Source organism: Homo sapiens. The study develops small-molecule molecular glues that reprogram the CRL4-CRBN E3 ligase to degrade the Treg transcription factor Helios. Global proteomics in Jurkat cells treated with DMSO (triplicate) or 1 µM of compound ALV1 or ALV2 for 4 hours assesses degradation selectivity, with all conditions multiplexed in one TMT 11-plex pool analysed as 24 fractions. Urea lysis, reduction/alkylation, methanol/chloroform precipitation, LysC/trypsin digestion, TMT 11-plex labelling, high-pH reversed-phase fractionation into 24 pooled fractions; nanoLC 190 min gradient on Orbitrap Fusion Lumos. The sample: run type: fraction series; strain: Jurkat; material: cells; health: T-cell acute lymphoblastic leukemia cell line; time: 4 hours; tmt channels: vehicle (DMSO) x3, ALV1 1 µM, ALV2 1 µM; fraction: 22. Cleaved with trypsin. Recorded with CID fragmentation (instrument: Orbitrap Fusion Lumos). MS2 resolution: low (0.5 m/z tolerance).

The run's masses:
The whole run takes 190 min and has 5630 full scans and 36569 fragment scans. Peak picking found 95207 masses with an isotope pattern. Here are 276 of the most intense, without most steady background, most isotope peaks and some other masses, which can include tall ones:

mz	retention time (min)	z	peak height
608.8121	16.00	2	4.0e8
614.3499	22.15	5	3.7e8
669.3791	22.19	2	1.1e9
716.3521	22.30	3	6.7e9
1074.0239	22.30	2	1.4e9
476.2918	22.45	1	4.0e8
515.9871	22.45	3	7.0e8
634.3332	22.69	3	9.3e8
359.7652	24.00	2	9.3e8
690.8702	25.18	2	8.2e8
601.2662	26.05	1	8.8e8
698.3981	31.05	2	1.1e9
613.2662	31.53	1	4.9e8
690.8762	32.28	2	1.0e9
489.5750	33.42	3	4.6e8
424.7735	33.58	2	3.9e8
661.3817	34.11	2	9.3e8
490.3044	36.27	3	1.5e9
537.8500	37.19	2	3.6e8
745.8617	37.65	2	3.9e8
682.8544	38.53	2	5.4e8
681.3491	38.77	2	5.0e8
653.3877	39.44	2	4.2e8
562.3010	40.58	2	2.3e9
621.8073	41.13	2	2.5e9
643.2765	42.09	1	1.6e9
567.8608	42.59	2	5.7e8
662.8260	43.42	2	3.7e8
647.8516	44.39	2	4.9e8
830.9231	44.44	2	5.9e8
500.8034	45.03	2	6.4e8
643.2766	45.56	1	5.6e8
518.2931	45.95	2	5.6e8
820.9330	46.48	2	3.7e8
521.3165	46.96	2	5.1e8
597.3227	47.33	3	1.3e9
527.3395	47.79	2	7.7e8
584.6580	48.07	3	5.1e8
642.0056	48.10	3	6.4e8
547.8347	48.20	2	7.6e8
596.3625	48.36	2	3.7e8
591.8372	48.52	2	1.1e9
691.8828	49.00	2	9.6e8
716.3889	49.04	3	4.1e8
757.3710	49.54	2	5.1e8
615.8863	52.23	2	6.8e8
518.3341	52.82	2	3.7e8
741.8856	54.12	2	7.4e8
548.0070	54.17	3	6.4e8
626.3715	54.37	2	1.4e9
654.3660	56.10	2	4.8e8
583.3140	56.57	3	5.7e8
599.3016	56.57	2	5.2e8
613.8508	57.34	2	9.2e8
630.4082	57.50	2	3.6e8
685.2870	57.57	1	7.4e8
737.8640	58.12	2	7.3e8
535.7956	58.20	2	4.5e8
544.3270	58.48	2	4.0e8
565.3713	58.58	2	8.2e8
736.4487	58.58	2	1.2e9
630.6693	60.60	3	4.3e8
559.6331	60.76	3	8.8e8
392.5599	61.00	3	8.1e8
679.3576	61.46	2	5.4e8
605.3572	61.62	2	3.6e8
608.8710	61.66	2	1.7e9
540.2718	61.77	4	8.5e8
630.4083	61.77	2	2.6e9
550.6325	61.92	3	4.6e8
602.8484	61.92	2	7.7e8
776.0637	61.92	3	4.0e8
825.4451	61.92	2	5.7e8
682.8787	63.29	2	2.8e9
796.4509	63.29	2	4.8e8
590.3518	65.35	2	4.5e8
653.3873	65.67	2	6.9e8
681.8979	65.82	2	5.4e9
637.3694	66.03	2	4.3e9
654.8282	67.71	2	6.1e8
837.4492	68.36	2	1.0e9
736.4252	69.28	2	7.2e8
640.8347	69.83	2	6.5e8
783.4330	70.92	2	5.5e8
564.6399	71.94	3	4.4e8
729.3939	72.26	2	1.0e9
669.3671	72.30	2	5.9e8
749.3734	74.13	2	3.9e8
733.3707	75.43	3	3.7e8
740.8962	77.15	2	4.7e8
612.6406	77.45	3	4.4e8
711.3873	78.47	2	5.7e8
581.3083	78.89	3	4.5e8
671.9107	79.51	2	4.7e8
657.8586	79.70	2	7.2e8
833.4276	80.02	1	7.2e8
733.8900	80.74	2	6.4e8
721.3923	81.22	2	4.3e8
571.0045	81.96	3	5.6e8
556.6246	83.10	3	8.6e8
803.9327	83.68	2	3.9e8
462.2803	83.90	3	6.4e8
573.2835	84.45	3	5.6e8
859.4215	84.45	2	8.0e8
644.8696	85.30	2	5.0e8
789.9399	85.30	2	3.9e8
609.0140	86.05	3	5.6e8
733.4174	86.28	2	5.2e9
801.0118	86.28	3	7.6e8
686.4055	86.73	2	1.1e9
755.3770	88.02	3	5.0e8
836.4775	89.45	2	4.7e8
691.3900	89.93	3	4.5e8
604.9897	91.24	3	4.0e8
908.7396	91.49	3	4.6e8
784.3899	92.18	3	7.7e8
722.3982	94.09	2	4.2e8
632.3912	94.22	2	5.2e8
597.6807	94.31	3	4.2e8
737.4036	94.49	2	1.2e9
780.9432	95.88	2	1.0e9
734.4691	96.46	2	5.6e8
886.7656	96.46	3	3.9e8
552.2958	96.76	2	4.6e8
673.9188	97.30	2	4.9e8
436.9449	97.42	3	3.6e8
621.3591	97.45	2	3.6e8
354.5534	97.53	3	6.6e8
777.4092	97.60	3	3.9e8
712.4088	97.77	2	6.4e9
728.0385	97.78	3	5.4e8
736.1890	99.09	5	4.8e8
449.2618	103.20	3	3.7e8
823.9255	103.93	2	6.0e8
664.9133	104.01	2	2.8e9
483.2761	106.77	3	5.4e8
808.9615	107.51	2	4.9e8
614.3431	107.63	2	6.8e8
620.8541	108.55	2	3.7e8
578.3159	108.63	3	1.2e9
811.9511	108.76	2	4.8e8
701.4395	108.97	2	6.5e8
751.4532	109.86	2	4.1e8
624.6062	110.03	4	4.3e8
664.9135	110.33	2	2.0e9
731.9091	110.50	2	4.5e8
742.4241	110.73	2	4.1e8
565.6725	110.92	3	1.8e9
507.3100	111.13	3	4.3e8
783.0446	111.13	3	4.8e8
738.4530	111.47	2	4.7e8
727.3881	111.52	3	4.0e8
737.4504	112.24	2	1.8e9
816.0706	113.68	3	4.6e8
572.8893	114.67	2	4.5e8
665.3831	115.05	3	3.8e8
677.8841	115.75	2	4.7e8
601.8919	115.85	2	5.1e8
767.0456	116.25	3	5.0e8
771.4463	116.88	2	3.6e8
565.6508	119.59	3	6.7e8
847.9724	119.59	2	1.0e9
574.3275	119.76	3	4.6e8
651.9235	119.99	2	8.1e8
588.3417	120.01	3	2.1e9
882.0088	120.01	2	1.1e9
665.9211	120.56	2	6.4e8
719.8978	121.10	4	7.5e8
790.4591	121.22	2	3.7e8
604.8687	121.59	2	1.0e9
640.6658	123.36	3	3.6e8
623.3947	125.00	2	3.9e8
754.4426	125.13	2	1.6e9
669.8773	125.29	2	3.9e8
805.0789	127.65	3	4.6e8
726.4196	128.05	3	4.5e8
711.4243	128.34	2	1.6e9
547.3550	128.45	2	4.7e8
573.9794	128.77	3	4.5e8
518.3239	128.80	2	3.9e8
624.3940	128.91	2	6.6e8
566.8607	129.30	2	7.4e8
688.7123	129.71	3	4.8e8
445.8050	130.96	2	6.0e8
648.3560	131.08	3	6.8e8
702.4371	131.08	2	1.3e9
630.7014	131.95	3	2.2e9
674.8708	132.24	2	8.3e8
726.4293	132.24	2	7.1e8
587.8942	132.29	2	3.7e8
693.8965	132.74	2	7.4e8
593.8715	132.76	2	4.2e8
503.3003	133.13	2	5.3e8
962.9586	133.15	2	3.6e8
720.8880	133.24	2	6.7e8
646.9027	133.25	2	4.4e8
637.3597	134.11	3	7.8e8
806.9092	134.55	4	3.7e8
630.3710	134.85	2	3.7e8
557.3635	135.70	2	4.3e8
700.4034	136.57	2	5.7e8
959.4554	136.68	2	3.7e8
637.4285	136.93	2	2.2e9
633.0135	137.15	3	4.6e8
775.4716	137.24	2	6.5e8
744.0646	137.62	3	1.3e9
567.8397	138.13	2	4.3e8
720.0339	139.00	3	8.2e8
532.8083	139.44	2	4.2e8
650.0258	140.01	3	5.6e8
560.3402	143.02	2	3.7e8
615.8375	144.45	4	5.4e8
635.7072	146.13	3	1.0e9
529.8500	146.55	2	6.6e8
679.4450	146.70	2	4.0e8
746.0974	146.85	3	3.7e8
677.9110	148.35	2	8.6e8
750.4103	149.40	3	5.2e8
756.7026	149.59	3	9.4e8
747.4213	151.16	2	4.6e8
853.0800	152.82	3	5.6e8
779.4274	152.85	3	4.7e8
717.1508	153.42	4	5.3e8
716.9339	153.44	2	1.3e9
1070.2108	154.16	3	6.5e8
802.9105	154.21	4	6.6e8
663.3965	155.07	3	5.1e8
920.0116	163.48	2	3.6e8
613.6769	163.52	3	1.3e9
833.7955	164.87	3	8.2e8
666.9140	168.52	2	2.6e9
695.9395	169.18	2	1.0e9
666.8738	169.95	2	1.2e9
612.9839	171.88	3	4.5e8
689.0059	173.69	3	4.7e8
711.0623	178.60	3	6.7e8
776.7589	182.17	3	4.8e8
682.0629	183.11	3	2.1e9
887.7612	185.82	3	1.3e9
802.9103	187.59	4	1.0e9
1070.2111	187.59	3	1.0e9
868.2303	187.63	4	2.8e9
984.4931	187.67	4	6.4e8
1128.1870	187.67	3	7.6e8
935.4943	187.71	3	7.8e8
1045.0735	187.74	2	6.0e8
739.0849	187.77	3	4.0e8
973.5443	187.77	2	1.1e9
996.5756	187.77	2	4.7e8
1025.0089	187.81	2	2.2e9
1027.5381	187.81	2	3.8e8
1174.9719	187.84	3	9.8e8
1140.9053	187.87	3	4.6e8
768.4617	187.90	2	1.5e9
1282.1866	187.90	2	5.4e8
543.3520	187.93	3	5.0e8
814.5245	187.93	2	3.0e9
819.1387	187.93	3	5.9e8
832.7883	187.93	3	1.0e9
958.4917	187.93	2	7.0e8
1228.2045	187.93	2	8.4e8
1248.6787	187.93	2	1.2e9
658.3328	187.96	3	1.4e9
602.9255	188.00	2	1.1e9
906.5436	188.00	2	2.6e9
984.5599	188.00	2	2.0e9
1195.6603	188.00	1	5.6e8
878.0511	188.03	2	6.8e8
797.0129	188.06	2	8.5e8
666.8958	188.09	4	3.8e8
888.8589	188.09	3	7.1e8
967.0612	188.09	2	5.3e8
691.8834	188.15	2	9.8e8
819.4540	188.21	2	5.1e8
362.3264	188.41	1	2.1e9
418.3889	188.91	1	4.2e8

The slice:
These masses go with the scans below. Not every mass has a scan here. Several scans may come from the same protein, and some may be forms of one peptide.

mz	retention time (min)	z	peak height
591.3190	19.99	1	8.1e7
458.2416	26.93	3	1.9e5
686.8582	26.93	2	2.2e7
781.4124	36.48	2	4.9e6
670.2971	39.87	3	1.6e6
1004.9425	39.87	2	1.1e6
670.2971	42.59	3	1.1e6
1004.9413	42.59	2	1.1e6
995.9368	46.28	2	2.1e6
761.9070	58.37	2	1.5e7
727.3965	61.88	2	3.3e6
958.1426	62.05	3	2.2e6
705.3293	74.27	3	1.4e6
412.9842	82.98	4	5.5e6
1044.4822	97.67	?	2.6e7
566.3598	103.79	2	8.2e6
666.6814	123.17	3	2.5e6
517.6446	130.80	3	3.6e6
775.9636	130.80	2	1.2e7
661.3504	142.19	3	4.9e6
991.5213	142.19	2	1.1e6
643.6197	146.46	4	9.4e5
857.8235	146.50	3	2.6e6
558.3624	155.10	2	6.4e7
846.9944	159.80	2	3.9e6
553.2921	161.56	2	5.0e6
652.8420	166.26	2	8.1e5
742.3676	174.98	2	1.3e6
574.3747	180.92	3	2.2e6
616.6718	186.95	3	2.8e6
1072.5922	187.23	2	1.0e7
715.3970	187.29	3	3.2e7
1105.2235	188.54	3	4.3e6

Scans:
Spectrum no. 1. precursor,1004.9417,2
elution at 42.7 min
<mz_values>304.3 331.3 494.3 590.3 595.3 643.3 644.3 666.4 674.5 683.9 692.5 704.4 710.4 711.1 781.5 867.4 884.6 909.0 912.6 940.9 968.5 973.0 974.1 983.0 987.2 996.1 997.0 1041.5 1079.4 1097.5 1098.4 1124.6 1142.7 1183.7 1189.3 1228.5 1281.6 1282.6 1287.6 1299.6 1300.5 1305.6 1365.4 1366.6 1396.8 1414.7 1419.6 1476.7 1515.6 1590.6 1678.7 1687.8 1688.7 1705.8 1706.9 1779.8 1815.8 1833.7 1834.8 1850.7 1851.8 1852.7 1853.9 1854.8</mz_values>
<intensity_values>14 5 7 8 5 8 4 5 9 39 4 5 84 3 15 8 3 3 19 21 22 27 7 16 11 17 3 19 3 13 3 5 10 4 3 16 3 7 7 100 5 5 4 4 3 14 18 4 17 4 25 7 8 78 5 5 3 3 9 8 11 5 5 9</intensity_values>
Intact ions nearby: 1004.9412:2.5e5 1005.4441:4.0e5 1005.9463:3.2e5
Fragment matches: 304.3 is y2; 590.3 is y5; 704.4 is y6; 867.4 is y7; 968.5 is y8; 1097.5 is y9; 1228.5 is y10; 1299.6 is y11; 1414.7 is y12; 1515.6 is y13; 1678.7 is y14; 331.3 is b1; 494.3 is b2; 595.3 is b3; 710.4 is b4; 781.5 is b5; 912.6 is b6; 1041.5 is b7; 1142.7 is b8; 1305.6 is b9; 1419.6 is b10; 1476.7 is b11; 1590.6 is b12; 1705.8 is b13; 1834.8 is b14; 1079.4 is y9-H2O; 1281.6 is y11-H2O; 1282.6 is y11-NH3; 692.5 is b4-H2O; 1124.6 is b8-H2O; 1287.6 is b9-H2O; 1687.8 is b13-H2O; 884.6 is a6; 996.1 is precursor-H2O^2+; 1098.4 is y9 isotope; 1300.5 is y11 isotope; 1706.9 is b13 isotope
Peptide: (tmt)-TYTDAMQ(deam)TYNGNDER - 99%
Protein: Tetraspanin-7 (TSPAN7, P41732)

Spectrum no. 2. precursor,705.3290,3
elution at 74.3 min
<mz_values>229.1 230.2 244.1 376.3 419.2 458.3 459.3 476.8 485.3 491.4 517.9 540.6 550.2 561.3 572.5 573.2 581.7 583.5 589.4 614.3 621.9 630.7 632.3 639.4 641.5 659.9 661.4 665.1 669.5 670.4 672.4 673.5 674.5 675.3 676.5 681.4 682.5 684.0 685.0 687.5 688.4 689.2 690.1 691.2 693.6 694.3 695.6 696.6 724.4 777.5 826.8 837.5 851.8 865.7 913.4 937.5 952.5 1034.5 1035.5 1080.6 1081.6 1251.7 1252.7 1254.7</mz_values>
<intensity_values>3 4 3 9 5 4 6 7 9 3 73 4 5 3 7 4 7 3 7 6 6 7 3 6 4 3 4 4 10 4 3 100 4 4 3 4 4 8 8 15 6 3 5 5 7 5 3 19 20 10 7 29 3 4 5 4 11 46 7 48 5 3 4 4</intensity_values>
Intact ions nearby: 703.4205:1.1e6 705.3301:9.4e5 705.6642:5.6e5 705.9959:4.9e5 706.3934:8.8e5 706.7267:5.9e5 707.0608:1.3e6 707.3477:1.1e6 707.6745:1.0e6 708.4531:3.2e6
Fragment matches: 485.3 is y4; 614.3 is y5; 777.5 is y6; 937.5 is y7; 1034.5 is y8; 517.9 is y8^2+; 581.7 is y9^2+; 639.4 is y10^2+; 561.3 is b3; 724.4 is b4; 837.5 is b5; 952.5 is b6; 1080.6 is b7; 589.4 is b8^2+; 669.5 is b9^2+; 1035.5 is y8 isotope; 1081.6 is b7 isotope
Peptide: (tmt)-TDDYLDQPC(cam)YET(-h2o)INR - 70% or (tmt)-TDDYLDQPC(cam)YE(-h2o)TINR - 10% or something unlisted - 20%
Protein: Rab GDP dissociation inhibitor beta (GDI2, P50395), if the peptide is right

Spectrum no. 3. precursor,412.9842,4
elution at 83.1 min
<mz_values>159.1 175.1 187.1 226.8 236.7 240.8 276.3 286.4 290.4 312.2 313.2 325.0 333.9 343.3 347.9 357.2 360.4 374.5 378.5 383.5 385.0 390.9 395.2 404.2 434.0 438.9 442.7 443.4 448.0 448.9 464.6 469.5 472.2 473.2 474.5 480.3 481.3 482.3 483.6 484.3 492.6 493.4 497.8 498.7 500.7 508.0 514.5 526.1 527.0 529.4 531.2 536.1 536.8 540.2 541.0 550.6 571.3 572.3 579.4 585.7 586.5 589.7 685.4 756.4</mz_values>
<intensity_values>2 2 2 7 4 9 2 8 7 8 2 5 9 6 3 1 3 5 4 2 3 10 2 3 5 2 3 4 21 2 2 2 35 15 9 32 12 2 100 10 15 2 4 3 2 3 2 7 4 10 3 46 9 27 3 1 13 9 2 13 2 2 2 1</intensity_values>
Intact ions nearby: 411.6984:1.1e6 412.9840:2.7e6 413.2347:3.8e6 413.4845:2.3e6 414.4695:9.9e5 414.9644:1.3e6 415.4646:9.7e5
Fragment matches: 175.1 is y1; 312.2 is y2; 472.2 is y3; 571.3 is y4; 286.4 is y4^2+; 442.7 is y7^2+; 536.1 is y9^2+; 585.7 is y10^2+; 390.9 is y10^3+; 343.3 is b1; 480.3 is b2; 240.8 is b2^2+; 579.4 is b3; 333.9 is b4^2+; 448.0 is b6^2+; 483.6 is b7^2+; 540.2 is b8^2+; 474.5 is b7-H2O^2+; 492.6 is y8^2+ or b11^3+; 473.2 is y3 isotope; 481.3 is b2 isotope
Peptide: (tmt)-LHVSVEALVC(cam)HR - 99%
Protein: Sorting nexin-2 (SNX2, O60749)

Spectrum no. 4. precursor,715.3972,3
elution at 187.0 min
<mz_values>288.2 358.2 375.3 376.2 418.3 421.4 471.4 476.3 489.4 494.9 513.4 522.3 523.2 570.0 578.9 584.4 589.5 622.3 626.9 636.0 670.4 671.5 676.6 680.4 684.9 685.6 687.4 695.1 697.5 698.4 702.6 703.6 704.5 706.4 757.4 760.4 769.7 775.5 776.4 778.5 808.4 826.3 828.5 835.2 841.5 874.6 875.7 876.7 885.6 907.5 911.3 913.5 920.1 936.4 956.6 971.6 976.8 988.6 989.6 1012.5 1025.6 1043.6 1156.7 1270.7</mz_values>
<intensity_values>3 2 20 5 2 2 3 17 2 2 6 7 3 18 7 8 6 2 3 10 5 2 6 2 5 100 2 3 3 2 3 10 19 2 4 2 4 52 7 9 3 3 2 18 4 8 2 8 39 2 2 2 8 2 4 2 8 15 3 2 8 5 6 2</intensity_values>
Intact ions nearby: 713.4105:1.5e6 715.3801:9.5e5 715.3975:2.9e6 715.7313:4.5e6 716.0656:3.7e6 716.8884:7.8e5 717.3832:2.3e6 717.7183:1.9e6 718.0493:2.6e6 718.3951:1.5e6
Fragment matches: 288.2 is y2; 375.3 is y3; 476.3 is y4; 589.5 is y5; 704.5 is y6; 775.5 is y7; 874.6 is y8; 988.6 is y9; 471.4 is b2; 584.4 is b3; 841.5 is b5; 956.6 is b6; 1043.6 is b7; 1156.7 is b8; 578.9 is b8^2+; 1270.7 is b9; 636.0 is b9^2+; 685.6 is b10^2+; 778.5 is b12^2+; 835.2 is b13^2+; 885.6 is b14^2+; 687.4 is y6-NH3; 757.4 is y7-H2O; 971.6 is y9-NH3; 1025.6 is b7-H2O; 570.0 is b8-H2O^2+; 626.9 is b9-H2O^2+; 920.1 is b15-H2O^2+; 376.2 is y3 isotope; 776.4 is y7 isotope; 875.7 is y8 isotope; 989.6 is y9 isotope
Peptide: (tmt)-QLLQEDSLNVADLTSLR - 99%
Protein: Proteasome activator complex subunit 2 (PSME2, Q9UL46)

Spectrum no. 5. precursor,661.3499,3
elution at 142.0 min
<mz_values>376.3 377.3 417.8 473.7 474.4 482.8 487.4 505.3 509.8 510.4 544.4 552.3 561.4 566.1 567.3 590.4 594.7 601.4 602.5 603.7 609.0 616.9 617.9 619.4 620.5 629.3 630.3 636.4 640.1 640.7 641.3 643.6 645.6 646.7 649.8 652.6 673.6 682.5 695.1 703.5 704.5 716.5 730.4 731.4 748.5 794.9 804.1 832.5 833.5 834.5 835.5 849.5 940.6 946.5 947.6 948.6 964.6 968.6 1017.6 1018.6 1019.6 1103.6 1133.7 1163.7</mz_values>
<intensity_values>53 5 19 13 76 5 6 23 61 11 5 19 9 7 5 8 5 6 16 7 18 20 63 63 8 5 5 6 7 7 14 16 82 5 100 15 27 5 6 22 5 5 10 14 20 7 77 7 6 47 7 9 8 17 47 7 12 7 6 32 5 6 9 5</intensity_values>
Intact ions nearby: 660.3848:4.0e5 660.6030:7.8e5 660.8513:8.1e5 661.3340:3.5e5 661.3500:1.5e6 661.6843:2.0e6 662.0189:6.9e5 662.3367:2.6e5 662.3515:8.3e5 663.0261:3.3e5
Fragment matches: 376.3 is y1; 505.3 is y2; 619.4 is y3; 748.5 is y4; 849.5 is y5; 964.6 is y6; 482.8 is y6^2+; 590.4 is b3; 703.5 is b4; 834.5 is b5; 417.8 is b5^2+; 947.6 is b6; 474.4 is b6^2+; 1018.6 is b7; 509.8 is b7^2+; 1133.7 is b8; 567.3 is b8^2+; 617.9 is b9^2+; 682.5 is b10^2+; 804.1 is b12^2+; 487.4 is y2-H2O; 601.4 is y3-H2O; 602.5 is y3-NH3; 731.4 is y4-NH3; 832.5 is y5-NH3; 946.5 is y6-H2O; 609.0 is b9-H2O^2+; 673.6 is b10-H2O^2+; 794.9 is b12-H2O^2+; 730.4 is y4-H2O or b11-H2O^2+; 377.3 is y1 isotope; 620.5 is y3 isotope; 704.5 is b4 isotope; 835.5 is b5 isotope; 948.6 is b6 isotope; 1019.6 is b7 isotope
Peptide: (tmt)-C(cam)SILMLADTENEK(tmt) - 99%
Protein: Serine/threonine-protein kinase MRCK alpha (CDC42BPA, Q5VT25)

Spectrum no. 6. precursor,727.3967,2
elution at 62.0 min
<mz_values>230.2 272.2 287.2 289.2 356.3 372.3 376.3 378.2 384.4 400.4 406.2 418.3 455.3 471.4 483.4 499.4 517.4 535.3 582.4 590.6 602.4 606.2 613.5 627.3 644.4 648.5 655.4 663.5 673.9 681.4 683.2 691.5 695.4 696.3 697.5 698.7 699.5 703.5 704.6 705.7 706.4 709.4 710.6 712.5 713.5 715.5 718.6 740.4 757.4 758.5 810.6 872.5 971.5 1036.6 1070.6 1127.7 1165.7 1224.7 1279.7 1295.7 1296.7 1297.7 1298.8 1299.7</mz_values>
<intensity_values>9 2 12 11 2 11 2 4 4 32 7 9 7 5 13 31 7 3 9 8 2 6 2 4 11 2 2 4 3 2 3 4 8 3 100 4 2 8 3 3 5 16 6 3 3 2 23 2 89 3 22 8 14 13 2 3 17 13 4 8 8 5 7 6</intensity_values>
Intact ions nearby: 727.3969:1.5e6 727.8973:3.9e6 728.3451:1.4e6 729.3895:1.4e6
Fragment matches: 289.2 is y2; 418.3 is y3; 644.4 is y5; 757.4 is y6; 872.5 is y7; 971.5 is y8; 1070.6 is y9; 1127.7 is y10; 384.4 is b2; 483.4 is b3; 582.4 is b4; 697.5 is b5; 810.6 is b6; 1036.6 is b8; 1165.7 is b9; 1279.7 is b10; 272.2 is y2-NH3; 400.4 is y3-H2O; 627.3 is y5-NH3; 740.4 is y6-NH3; 356.3 is a2; 455.3 is a3; 718.6 is precursor-H2O^2+; 758.5 is y6 isotope
Peptide: (tmt)-PGVVDLPEENR - 99%
Protein: Double-strand-break repair protein rad21 homolog (RAD21, O60216)

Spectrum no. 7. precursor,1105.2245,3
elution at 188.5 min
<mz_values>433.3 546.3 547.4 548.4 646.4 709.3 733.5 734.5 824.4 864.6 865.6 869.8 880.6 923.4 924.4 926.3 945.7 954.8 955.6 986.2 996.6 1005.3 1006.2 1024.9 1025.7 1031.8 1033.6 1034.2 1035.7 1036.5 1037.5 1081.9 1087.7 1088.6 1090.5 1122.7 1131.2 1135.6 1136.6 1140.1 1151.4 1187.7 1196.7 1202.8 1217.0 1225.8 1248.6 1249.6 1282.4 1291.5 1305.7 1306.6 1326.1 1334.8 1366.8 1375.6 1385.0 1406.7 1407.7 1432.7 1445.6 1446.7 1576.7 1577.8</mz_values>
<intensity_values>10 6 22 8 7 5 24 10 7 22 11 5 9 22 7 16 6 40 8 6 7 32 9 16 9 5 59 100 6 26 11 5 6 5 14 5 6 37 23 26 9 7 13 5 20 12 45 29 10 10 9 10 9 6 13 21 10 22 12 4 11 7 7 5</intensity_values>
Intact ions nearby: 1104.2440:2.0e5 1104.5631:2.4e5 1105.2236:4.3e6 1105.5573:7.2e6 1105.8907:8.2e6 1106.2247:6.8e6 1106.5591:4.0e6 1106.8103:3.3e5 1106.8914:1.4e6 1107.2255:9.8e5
Fragment matches: 433.3 is y2; 547.4 is y3; 646.4 is y4; 733.5 is y5; 864.6 is y6; 926.3 is y15^2+; 954.8 is y16^2+; 1005.3 is y17^2+; 1033.6 is y18^2+; 1090.5 is y19^2+; 1385.0 is y24^2+; 546.3 is b4; 709.3 is b5; 824.4 is b6; 923.4 is b7; 1036.5 is b8; 1135.6 is b9; 1248.6 is b10; 1305.7 is b11; 1406.7 is b12; 1576.7 is b14; 1225.8 is b22^2+; 1291.5 is b23^2+; 1334.8 is b24^2+; 945.7 is y16-H2O^2+; 1445.6 is b13-H2O; 1031.8 is b18-H2O^2+; 1282.4 is b23-H2O^2+; 548.4 is y3 isotope; 734.5 is y5 isotope; 865.6 is y6 isotope; 924.4 is b7 isotope; 1037.5 is b8 isotope; 1136.6 is b9 isotope; 1249.6 is b10 isotope; 1407.7 is b12 isotope; 1577.8 is b14 isotope
Peptide: (ac)-MNEEYDVIVLGTGLTEC(cam)ILSGIMSVNGK(tmt) - 99%
Protein: Rab GDP dissociation inhibitor beta (GDI2, P50395)

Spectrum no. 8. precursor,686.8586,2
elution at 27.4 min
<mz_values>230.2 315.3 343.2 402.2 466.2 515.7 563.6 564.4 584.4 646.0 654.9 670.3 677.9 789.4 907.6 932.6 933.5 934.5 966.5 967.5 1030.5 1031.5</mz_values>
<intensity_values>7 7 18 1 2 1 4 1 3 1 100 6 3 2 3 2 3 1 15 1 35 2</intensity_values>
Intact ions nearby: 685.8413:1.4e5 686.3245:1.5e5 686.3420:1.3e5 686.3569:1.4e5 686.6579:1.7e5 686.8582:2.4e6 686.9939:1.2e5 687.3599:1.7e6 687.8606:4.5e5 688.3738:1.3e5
Fragment matches: 466.2 is y4; 789.4 is y7; 933.5 is y9; 1030.5 is y10; 343.2 is b1; 584.4 is b4; 907.6 is b7; 315.3 is a1; 966.5 is a8; 677.9 is precursor-H2O^2+; 934.5 is y9 isotope; 1031.5 is y10 isotope
Peptide: (tmt)-IPGSPPESM(ox)GR - 90%
Protein: Rab GDP dissociation inhibitor beta (GDI2, P50395)

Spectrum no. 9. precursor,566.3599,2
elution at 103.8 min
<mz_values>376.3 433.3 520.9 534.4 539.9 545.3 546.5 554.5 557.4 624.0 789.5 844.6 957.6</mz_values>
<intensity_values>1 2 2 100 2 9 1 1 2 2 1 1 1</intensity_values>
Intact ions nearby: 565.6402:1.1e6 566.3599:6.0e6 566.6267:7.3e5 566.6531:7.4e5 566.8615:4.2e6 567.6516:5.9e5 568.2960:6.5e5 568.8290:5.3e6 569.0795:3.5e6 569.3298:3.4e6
Fragment matches: 844.6 is b6; 957.6 is b7; 557.4 is precursor-H2O^2+
Peptide: (tmt)-LLAM(ox)AVIR - 90%
Protein: THAP domain-containing protein 11 (THAP11, Q96EK4)

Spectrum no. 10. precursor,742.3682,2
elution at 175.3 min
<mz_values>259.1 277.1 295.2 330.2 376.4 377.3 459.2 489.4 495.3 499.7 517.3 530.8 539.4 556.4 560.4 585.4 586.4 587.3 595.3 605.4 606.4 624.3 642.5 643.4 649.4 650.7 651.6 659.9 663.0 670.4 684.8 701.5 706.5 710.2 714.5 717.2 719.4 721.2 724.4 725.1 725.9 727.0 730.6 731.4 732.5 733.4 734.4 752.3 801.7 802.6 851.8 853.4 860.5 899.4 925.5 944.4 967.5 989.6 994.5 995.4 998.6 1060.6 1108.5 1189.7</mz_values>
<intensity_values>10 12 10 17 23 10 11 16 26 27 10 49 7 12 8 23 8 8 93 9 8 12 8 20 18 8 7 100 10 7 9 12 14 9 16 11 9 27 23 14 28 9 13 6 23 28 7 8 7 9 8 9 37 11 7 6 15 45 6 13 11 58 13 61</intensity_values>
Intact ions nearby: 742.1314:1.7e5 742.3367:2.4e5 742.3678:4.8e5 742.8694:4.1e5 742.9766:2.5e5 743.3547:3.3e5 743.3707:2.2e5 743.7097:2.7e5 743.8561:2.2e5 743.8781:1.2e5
Fragment matches: 295.2 is y2; 495.3 is y4; 624.3 is y5; 752.3 is y6; 899.4 is y7; 585.4 is b3; 732.5 is b4; 860.5 is b5; 989.6 is b6; 1060.6 is b7; 1189.7 is b8; 277.1 is y2-H2O; 994.5 is y8-H2O; 1108.5 is y9-H2O; 714.5 is b4-H2O; 733.4 is precursor-H2O^2+; 586.4 is b3 isotope
Peptide: (tmt)-QNLFQEAEEF - 99%
Protein: Proteasome activator complex subunit 2 (PSME2, Q9UL46)

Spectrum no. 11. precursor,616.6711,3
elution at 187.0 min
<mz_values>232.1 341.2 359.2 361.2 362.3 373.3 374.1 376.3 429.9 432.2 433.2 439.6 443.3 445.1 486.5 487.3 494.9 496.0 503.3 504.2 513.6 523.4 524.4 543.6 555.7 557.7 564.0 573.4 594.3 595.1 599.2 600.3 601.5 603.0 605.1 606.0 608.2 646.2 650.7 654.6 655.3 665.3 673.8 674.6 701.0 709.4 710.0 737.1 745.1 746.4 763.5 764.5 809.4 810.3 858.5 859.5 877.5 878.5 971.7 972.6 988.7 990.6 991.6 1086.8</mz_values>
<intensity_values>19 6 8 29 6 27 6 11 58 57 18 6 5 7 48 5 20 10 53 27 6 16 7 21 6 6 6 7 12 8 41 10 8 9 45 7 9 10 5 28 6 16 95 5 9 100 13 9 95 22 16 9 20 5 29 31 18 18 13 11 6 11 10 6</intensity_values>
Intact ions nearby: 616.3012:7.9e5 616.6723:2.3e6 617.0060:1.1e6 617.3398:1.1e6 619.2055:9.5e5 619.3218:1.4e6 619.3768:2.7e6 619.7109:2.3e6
Fragment matches: 232.1 is y2; 361.2 is y3; 432.2 is y4; 503.3 is y5; 763.5 is y7; 877.5 is y8; 990.6 is y9; 646.2 is b3; 858.5 is b5; 429.9 is b5^2+; 971.7 is b6; 486.5 is b6^2+; 673.8 is b9^2+; 709.4 is b10^2+; 809.4 is b12^2+; 737.1 is y13-H2O^2+; 373.3 is y7-H2O^2+ or b4^2+; 362.3 is y3 isotope; 433.2 is y4 isotope; 764.5 is y7 isotope
Peptide: (tmt)-QC(cam)QVILNFLAAEGR - 99%
Protein: Ubiquitin carboxyl-terminal hydrolase 34 (USP34, Q70CQ2)

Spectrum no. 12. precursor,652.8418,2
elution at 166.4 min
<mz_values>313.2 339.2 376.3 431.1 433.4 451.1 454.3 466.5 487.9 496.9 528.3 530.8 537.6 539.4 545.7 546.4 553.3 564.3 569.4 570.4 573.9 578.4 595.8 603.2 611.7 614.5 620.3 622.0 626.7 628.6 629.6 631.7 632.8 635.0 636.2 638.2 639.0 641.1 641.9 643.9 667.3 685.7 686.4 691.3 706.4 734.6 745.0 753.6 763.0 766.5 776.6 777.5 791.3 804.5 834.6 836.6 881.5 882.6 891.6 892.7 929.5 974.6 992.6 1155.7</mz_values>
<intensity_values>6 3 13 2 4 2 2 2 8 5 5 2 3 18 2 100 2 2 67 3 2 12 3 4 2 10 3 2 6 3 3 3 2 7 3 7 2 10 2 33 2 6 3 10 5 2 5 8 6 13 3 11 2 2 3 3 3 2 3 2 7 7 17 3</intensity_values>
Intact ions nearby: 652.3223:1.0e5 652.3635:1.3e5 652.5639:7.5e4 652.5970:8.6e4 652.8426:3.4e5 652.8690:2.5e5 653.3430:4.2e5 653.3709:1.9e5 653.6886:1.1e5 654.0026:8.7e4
Fragment matches: 313.2 is y2; 528.3 is y5; 691.3 is y6; 804.5 is y7; 614.5 is b4; 777.5 is b5; 834.6 is b6; 891.6 is b7; 992.6 is b8; 1155.7 is b9; 974.6 is b8-H2O; 643.9 is precursor-H2O^2+; 892.7 is b7 isotope
Peptide: (tmt)-LSAIYGGTYM - 99%
Protein: Rab GDP dissociation inhibitor beta (GDI2, P50395) (or a close relative)

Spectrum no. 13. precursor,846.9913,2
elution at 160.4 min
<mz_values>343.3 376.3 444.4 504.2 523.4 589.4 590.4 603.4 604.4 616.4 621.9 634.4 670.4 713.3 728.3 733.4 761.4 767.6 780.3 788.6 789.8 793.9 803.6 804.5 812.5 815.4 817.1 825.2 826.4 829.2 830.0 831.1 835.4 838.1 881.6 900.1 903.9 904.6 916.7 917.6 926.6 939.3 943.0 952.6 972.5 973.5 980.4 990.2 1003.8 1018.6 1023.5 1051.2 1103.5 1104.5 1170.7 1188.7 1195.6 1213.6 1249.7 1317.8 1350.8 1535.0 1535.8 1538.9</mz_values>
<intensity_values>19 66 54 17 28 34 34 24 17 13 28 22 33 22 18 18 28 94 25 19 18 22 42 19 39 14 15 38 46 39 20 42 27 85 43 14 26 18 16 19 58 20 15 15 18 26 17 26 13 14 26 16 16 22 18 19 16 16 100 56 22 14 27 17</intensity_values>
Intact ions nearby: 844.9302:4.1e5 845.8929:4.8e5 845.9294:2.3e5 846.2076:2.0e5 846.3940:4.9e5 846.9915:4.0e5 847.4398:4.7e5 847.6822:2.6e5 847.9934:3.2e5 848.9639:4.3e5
Fragment matches: 376.3 is y1; 767.6 is y4; 881.6 is y5; 952.6 is y6; 1249.7 is y9; 1350.8 is y10; 343.3 is b1; 444.4 is b2; 812.5 is b6; 926.6 is b7; 1170.7 is b9; 1317.8 is b10; 523.4 is y2 or b3-H2O; 670.4 is b4 or y3; 1023.5 is b8 or y7; 838.1 is precursor-H2O^2+
Peptide: (tmt)-LTPEAANPFFK(tmt) - 99%
Protein: Ubiquitin carboxyl-terminal hydrolase 34 (USP34, Q70CQ2)

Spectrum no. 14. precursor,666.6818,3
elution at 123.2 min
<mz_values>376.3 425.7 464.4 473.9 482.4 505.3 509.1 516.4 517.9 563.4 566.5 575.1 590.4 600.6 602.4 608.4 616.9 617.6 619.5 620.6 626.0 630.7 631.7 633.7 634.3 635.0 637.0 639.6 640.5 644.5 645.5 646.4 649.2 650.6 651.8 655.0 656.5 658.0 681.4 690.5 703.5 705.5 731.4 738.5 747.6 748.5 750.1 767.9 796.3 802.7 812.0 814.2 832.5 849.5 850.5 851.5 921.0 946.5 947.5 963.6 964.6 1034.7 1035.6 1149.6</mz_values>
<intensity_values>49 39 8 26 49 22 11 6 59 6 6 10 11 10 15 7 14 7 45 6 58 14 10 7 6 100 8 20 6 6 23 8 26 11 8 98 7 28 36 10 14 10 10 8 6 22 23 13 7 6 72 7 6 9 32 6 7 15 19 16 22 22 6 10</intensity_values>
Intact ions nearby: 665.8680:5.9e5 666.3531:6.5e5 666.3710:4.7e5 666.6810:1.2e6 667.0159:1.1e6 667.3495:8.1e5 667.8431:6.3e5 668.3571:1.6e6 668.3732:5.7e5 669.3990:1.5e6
Against scan 5, this peptide measures about 16.00 Da heavier. Recurring here: that scan's b3, b4, y1, y2, y3, y4, y5 and y6. Shifted by that mass, divided by the ion's charge: scan 5's b5 to 850.5, b6 to 963.6, b6^2+ to 482.4, b7 to 1034.7, b7^2+ to 517.9.
Fragment matches: 376.3 is y1; 505.3 is y2; 619.5 is y3; 748.5 is y4; 849.5 is y5; 964.6 is y6; 590.4 is b3; 703.5 is b4; 850.5 is b5; 963.6 is b6; 482.4 is b6^2+; 1034.7 is b7; 517.9 is b7^2+; 1149.6 is b8; 626.0 is b9^2+; 690.5 is b10^2+; 747.6 is b11^2+; 812.0 is b12^2+; 602.4 is y3-NH3; 731.4 is y4-NH3; 946.5 is y6-H2O; 947.5 is y6-NH3; 639.6 is y9-H2O^2+; 616.9 is b9-H2O^2+; 681.4 is b10-H2O^2+; 738.5 is b11-H2O^2+; 620.6 is y3 isotope; 851.5 is b5 isotope
Peptide: (tmt)-C(cam)SILM(ox)LADTENEK(tmt) - 99%
Protein: Serine/threonine-protein kinase MRCK alpha (CDC42BPA, Q5VT25)

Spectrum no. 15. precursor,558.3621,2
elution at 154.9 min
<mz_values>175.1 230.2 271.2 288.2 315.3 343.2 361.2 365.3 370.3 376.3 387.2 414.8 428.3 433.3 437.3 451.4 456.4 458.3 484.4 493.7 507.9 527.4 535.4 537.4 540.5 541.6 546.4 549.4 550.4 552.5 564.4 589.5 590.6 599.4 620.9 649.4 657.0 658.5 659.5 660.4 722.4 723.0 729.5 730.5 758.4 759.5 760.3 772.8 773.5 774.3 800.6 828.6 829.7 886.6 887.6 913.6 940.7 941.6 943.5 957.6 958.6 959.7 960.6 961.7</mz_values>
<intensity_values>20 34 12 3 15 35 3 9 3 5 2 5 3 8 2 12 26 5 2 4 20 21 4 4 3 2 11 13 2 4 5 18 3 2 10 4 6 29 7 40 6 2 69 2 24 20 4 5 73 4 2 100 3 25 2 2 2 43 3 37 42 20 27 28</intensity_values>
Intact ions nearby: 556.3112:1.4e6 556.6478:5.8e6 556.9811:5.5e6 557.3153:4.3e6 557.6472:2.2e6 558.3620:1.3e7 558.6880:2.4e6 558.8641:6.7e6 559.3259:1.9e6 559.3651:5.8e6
Fragment matches: 175.1 is y1; 288.2 is y2; 458.3 is y4; 589.5 is y5; 660.4 is y6; 773.5 is y7; 343.2 is b1; 456.4 is b2; 527.4 is b3; 658.5 is b4; 729.5 is b5; 828.6 is b6; 941.6 is b7; 271.2 is y2-NH3; 370.3 is y3-NH3; 315.3 is a1; 428.3 is a2; 800.6 is a6; 913.6 is a7; 549.4 is precursor-H2O^2+; 590.6 is y5 isotope; 659.5 is b4 isotope; 730.5 is b5 isotope; 774.3 is y7 isotope; 829.7 is b6 isotope
Peptide: (tmt)-LLAMAVIR - 99%
Protein: THAP domain-containing protein 11 (THAP11, Q96EK4)

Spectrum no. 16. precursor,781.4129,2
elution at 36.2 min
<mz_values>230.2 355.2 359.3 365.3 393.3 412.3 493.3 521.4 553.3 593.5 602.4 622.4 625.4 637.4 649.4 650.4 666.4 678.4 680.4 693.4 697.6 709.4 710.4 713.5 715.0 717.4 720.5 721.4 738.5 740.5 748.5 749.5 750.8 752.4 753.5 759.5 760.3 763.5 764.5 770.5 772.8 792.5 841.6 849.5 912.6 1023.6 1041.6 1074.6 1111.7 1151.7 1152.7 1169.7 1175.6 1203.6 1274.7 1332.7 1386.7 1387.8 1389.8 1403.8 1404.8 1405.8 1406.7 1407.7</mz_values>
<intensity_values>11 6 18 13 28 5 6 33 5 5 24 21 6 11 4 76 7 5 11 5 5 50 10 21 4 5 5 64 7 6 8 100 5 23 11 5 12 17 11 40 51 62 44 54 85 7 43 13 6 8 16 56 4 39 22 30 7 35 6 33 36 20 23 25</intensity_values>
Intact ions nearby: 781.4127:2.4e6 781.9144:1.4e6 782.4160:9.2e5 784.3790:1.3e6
Fragment matches: 359.3 is y3; 713.5 is y6; 770.5 is y7; 841.6 is y8; 912.6 is y9; 1041.6 is y10; 1169.7 is y11; 393.3 is b1; 521.4 is b2; 650.4 is b3; 721.4 is b4; 792.5 is b5; 849.5 is b6; 1074.6 is b8; 1203.6 is b9; 1274.7 is b10; 1387.8 is b11; 752.4 is y7-H2O; 412.3 is y8-H2O^2+; 1023.6 is y10-H2O; 1151.7 is y11-H2O; 1152.7 is y11-NH3; 365.3 is a1; 493.3 is a2; 622.4 is a3; 693.4 is a4; 1175.6 is a9; 772.8 is precursor-H2O^2+
Peptide: (tmt)-YQEAAGPQEALR - 99%
Protein: Zinc finger and SCAN domain-containing protein 25 (ZSCAN25, Q6NSZ9)

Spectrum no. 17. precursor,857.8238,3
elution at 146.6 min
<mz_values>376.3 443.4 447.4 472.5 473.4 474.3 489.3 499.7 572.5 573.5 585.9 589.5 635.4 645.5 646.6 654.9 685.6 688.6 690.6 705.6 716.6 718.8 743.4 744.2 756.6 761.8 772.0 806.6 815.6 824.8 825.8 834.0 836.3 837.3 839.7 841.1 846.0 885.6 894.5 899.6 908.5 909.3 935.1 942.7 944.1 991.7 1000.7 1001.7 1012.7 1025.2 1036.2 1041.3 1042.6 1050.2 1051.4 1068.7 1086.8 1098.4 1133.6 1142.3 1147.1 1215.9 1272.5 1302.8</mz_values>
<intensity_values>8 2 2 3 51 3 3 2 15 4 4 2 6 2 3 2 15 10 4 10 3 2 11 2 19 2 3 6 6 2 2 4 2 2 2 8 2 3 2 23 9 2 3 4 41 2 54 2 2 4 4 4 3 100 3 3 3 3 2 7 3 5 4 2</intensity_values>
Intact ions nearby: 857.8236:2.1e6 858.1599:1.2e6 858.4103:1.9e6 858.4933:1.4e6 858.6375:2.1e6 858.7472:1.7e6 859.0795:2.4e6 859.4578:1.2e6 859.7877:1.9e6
Fragment matches: 376.3 is y1; 473.4 is y2; 572.5 is y3; 685.6 is y4; 756.6 is y5; 942.7 is y7; 1086.8 is y9; 1302.8 is y11; 1042.6 is b7; 585.9 is b8^2+; 635.4 is b9^2+; 743.4 is b11^2+; 772.0 is b12^2+; 815.6 is b13^2+; 908.5 is b15^2+; 944.1 is b16^2+; 1000.7 is b17^2+; 1050.2 is b18^2+; 1012.7 is y8-NH3; 899.6 is b15-H2O^2+; 474.3 is y2 isotope; 573.5 is y3 isotope
Peptide: (tmt)-LNTLAHYQVTDGSSVALVPK(tmt) - 99%
Protein: Plexin-A1 (PLXNA1, Q9UIW2)

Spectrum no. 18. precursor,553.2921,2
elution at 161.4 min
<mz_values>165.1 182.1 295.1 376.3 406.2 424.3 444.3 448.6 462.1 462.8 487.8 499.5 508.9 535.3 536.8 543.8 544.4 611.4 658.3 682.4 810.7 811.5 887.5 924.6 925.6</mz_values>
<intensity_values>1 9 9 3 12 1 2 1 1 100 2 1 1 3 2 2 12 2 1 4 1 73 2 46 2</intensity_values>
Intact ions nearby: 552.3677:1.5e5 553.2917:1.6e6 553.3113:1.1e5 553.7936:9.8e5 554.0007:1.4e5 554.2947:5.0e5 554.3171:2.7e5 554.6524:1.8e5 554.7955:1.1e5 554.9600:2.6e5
Fragment matches: 182.1 is y1; 295.1 is y2; 424.3 is y3; 682.4 is b4; 811.5 is b5; 924.6 is b6; 406.2 is y3-H2O; 544.4 is precursor-H2O^2+; 925.6 is b6 isotope
Peptide: (tmt)-AFYAELY - 99%
Protein: Proteasome activator complex subunit 2 (PSME2, Q9UL46)

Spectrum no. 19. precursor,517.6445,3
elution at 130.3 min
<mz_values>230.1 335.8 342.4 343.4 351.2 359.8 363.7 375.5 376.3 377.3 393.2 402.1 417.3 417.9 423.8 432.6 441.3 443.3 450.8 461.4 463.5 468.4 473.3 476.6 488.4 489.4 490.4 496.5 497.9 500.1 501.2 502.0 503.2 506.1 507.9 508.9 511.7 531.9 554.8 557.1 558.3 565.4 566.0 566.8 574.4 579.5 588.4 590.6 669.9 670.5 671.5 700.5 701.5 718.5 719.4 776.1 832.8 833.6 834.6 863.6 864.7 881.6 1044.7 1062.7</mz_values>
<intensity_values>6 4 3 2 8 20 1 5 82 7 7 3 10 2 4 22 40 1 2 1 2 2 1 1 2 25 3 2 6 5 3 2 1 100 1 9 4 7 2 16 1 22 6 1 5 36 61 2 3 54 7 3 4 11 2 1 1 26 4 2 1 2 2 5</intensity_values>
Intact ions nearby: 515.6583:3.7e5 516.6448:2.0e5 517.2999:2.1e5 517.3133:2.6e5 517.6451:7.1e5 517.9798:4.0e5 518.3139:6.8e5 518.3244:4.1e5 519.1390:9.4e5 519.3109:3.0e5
Fragment matches: 376.3 is y1; 489.4 is y2; 1062.7 is b5; 531.9 is b5^2+; 588.4 is b6^2+; 1044.7 is b5-H2O; 579.5 is b6-H2O^2+; 359.8 is y4^2+ or b2^2+; 417.3 is y5^2+ or b3^2+; 718.5 is y4 or b2; 833.6 is y5 or b3; 377.3 is y1 isotope; 490.4 is y2 isotope
Peptide: (tmt)-MK(tmt)DNDIK(tmt) - 85% or something unlisted - 15%
Protein: GPI ethanolamine phosphate transferase, stabilizing subunit (PIGF, Q07326)

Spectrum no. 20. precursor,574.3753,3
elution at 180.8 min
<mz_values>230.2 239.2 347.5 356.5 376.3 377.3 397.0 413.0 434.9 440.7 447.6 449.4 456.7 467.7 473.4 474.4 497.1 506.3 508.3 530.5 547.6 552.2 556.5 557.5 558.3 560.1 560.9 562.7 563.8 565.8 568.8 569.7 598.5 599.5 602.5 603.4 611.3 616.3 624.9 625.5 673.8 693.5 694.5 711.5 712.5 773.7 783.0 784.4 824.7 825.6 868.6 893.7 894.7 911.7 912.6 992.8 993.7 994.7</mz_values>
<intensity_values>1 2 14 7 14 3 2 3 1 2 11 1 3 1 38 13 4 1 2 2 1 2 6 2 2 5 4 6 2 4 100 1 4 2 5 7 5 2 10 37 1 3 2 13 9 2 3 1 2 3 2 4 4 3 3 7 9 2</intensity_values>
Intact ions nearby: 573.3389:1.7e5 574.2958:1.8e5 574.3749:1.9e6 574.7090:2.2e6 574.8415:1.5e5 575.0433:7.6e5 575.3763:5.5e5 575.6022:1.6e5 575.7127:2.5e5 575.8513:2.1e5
Fragment matches: 376.3 is y1; 473.4 is y2; 598.5 is b4; 824.7 is b6; 911.7 is b7; 624.9 is b10^2+; 893.7 is b7-H2O; 447.6 is b7-H2O^2+; 347.5 is y4-H2O^2+ or b5-H2O^2+; 711.5 is b5 or y4; 568.8 is precursor-H2O^3+; 377.3 is y1 isotope; 474.4 is y2 isotope
Peptide: (tmt)-ALALLLSVHTPK(tmt) - 99%
Protein: Ubiquitin carboxyl-terminal hydrolase 34 (USP34, Q70CQ2)

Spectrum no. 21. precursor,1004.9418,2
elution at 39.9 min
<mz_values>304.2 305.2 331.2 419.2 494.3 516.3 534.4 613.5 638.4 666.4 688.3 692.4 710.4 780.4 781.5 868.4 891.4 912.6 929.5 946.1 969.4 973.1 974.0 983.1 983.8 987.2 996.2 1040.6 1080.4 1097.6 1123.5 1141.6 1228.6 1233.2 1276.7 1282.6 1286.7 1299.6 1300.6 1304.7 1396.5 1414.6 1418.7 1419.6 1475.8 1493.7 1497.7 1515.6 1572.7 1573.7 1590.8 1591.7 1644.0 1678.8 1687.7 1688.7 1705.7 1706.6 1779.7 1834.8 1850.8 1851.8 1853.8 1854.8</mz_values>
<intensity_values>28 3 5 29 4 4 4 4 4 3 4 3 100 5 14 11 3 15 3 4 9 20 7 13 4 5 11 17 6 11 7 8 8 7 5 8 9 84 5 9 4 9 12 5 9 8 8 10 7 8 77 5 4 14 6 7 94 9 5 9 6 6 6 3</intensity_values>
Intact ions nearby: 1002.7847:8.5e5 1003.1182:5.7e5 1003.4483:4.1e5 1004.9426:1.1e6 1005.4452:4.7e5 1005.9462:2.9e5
The same precursor as scan 1, but 3 min earlier. A modification may sit on another residue here, which would move the fragments between the two sites. Recurring here: scan 1's b14, y2, y9, y10, y11, y12, y13 and y14.
Fragment matches: 304.2 is y2; 419.2 is y3; 534.4 is y4; 868.4 is y7; 969.4 is y8; 1097.6 is y9; 1228.6 is y10; 1299.6 is y11; 1414.6 is y12; 1515.6 is y13; 1678.8 is y14; 331.2 is b1; 494.3 is b2; 710.4 is b4; 781.5 is b5; 912.6 is b6; 1040.6 is b7; 1141.6 is b8; 1304.7 is b9; 1418.7 is b10; 1475.8 is b11; 1590.8 is b12; 1705.7 is b13; 1834.8 is b14; 516.3 is y4-H2O; 688.3 is y6-NH3; 1080.4 is y9-NH3; 1282.6 is y11-NH3; 1396.5 is y12-H2O; 1497.7 is y13-H2O; 692.4 is b4-H2O; 1123.5 is b8-H2O; 1286.7 is b9-H2O; 1572.7 is b12-H2O; 1573.7 is b12-NH3; 1687.7 is b13-H2O; 1688.7 is b13-NH3; 1276.7 is a9; 996.2 is precursor-H2O^2+; 1300.6 is y11 isotope; 1419.6 is b10 isotope; 1591.7 is b12 isotope; 1706.6 is b13 isotope
Peptide: (tmt)-TYTDAMQTYNGN(deam)DER - 98%
Protein: Tetraspanin-7 (TSPAN7, P41732)

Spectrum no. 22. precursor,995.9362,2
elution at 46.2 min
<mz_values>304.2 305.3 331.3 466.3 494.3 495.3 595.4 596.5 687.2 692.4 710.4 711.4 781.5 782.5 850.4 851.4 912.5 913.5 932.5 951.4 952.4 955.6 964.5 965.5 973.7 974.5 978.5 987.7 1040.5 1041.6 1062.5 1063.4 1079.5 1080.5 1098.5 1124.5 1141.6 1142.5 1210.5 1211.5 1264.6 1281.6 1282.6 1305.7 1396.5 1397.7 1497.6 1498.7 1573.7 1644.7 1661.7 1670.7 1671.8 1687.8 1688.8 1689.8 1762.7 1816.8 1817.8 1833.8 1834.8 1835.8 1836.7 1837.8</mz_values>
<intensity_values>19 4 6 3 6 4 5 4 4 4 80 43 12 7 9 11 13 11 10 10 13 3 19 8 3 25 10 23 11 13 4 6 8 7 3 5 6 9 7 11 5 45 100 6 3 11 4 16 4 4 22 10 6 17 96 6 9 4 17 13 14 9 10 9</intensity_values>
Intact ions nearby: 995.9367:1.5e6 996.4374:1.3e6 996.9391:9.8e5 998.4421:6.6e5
Fragment matches: 304.2 is y2; 687.2 is y6; 850.4 is y7; 951.4 is y8; 1079.5 is y9; 1210.5 is y10; 1281.6 is y11; 1396.5 is y12; 1497.6 is y13; 331.3 is b1; 494.3 is b2; 595.4 is b3; 710.4 is b4; 781.5 is b5; 912.5 is b6; 1040.5 is b7; 1141.6 is b8; 1687.8 is b13; 1816.8 is b14; 1062.5 is y9-NH3; 1264.6 is y11-NH3; 692.4 is b4-H2O; 1124.5 is b8-NH3; 1670.7 is b13-NH3; 466.3 is a2; 711.4 is b4 isotope; 782.5 is b5 isotope; 1671.8 is b13-NH3 isotope
Peptide: (tmt)-TYTDAMQTYNGN(-nh3)DER - 35% or (tmt)-TYTDAMQTYN(-nh3)GNDER - 35% or something unlisted - 30%
Protein: Tetraspanin-7 (TSPAN7, P41732), if the peptide is right

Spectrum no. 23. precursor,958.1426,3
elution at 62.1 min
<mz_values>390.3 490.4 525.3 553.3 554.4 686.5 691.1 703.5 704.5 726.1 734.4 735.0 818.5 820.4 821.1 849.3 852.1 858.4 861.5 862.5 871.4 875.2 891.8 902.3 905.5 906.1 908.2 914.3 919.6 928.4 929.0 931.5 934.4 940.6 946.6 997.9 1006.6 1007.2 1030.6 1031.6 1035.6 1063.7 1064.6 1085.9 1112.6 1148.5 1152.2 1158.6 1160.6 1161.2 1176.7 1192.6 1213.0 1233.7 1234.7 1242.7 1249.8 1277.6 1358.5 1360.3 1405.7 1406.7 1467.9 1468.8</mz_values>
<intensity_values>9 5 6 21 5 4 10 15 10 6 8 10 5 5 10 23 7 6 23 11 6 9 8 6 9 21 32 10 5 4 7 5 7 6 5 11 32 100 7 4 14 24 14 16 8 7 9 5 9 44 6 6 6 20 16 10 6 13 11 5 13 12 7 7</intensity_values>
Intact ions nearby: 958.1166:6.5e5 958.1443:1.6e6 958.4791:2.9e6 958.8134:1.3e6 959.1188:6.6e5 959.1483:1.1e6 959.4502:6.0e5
Fragment matches: 490.4 is y2; 703.5 is y4; 818.5 is y5; 919.6 is y6; 1006.6 is y7; 1063.7 is y8; 1176.7 is y9; 1233.7 is y10; 1467.9 is y12; 734.4 is y12^2+; 1160.6 is y20^2+; 390.3 is b1; 553.3 is b2; 931.5 is b6; 1030.6 is b7; 1158.6 is b8; 1405.7 is b10; 820.4 is b12^2+; 905.5 is b14^2+; 1085.9 is b18^2+; 525.3 is a2; 554.4 is b2 isotope; 1031.6 is b7 isotope; 1064.6 is y8 isotope; 1234.7 is y10 isotope; 1406.7 is b10 isotope; 1468.8 is y12 isotope
Peptide: (tmt)-C(cam)YPPPSVQSC(cam)PHGLGSTDNVNK(tmt) - 99%
Protein: Plexin-A1 (PLXNA1, Q9UIW2)

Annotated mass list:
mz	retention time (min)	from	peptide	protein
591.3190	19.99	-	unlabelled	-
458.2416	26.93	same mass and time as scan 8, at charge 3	(tmt)-IPGSPPESM(ox)GR	GDI2
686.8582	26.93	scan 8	(tmt)-IPGSPPESM(ox)GR	GDI2
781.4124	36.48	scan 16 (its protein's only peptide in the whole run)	(tmt)-YQEAAGPQEALR	ZSCAN25 (rests on one peptide)
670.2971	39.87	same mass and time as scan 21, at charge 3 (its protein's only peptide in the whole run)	(tmt)-TYTDAMQTYNGN(deam)DER	TSPAN7 (rests on one peptide)
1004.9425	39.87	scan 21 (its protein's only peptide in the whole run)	(tmt)-TYTDAMQTYNGN(deam)DER	TSPAN7 (rests on one peptide)
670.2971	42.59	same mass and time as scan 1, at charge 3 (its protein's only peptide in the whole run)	(tmt)-TYTDAMQ(deam)TYNGNDER	TSPAN7 (rests on one peptide)
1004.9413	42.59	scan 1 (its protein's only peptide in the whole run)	(tmt)-TYTDAMQ(deam)TYNGNDER	TSPAN7 (rests on one peptide)
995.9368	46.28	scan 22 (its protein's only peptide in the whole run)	(tmt)-TYTDAMQTYNGN(-nh3)DER (only a guess)	TSPAN7, if the peptide is right (rests on one peptide)
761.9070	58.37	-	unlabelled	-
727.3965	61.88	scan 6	(tmt)-PGVVDLPEENR	RAD21
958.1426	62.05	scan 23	(tmt)-C(cam)YPPPSVQSC(cam)PHGLGSTDNVNK(tmt)	PLXNA1
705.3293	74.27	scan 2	(tmt)-TDDYLDQPC(cam)YET(-h2o)INR (uncertain)	GDI2, if the peptide is right
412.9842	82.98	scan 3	(tmt)-LHVSVEALVC(cam)HR	SNX2
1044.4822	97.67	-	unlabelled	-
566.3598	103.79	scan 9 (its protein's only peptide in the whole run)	(tmt)-LLAM(ox)AVIR	THAP11 (rests on one peptide)
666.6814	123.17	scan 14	(tmt)-C(cam)SILM(ox)LADTENEK(tmt)	CDC42BPA
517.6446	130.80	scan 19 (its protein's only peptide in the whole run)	(tmt)-MK(tmt)DNDIK(tmt)	PIGF (rests on one peptide)
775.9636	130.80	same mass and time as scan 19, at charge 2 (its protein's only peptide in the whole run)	(tmt)-MK(tmt)DNDIK(tmt)	PIGF (rests on one peptide)
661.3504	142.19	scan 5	(tmt)-C(cam)SILMLADTENEK(tmt)	CDC42BPA
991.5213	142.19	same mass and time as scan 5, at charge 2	(tmt)-C(cam)SILMLADTENEK(tmt)	CDC42BPA
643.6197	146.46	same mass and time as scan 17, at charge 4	(tmt)-LNTLAHYQVTDGSSVALVPK(tmt)	PLXNA1
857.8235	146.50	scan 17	(tmt)-LNTLAHYQVTDGSSVALVPK(tmt)	PLXNA1
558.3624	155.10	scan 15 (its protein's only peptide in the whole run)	(tmt)-LLAMAVIR	THAP11 (rests on one peptide)
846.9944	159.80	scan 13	(tmt)-LTPEAANPFFK(tmt)	USP34
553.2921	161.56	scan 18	(tmt)-AFYAELY	PSME2
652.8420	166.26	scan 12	(tmt)-LSAIYGGTYM	GDI2 (or a close relative)
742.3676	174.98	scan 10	(tmt)-QNLFQEAEEF	PSME2
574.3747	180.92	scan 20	(tmt)-ALALLLSVHTPK(tmt)	USP34
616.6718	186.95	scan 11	(tmt)-QC(cam)QVILNFLAAEGR	USP34
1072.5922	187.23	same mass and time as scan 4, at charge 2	(tmt)-QLLQEDSLNVADLTSLR	PSME2
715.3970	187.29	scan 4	(tmt)-QLLQEDSLNVADLTSLR	PSME2
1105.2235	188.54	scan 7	(ac)-MNEEYDVIVLGTGLTEC(cam)ILSGIMSVNGK(tmt)	GDI2

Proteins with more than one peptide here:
- Scans 4, 10 and 18: 3 peptides of Proteasome activator complex subunit 2 (PSME2, Q9UL46). These scans cover residues 22-31, 45-61 and 211-217 of its 239 residues.
- Scans 7, 8 and 12: 3 peptides of Rab GDP dissociation inhibitor beta (GDI2, P50395). These scans cover residues 1-28, 58-68 and 241-250 of its 445 residues. 1 of the peptides could also come from a close relative. Scan 2 may belong here too.
- Scans 11, 13 and 20: 3 peptides of Ubiquitin carboxyl-terminal hydrolase 34 (USP34, Q70CQ2). These scans cover residues 390-403, 2595-2605 and 3295-3306 of its 3546 residues.
- Scans 17 and 23: 2 peptides of Plexin-A1 (PLXNA1, Q9UIW2). These scans cover residues 95-116 and 1584-1603 of its 1896 residues.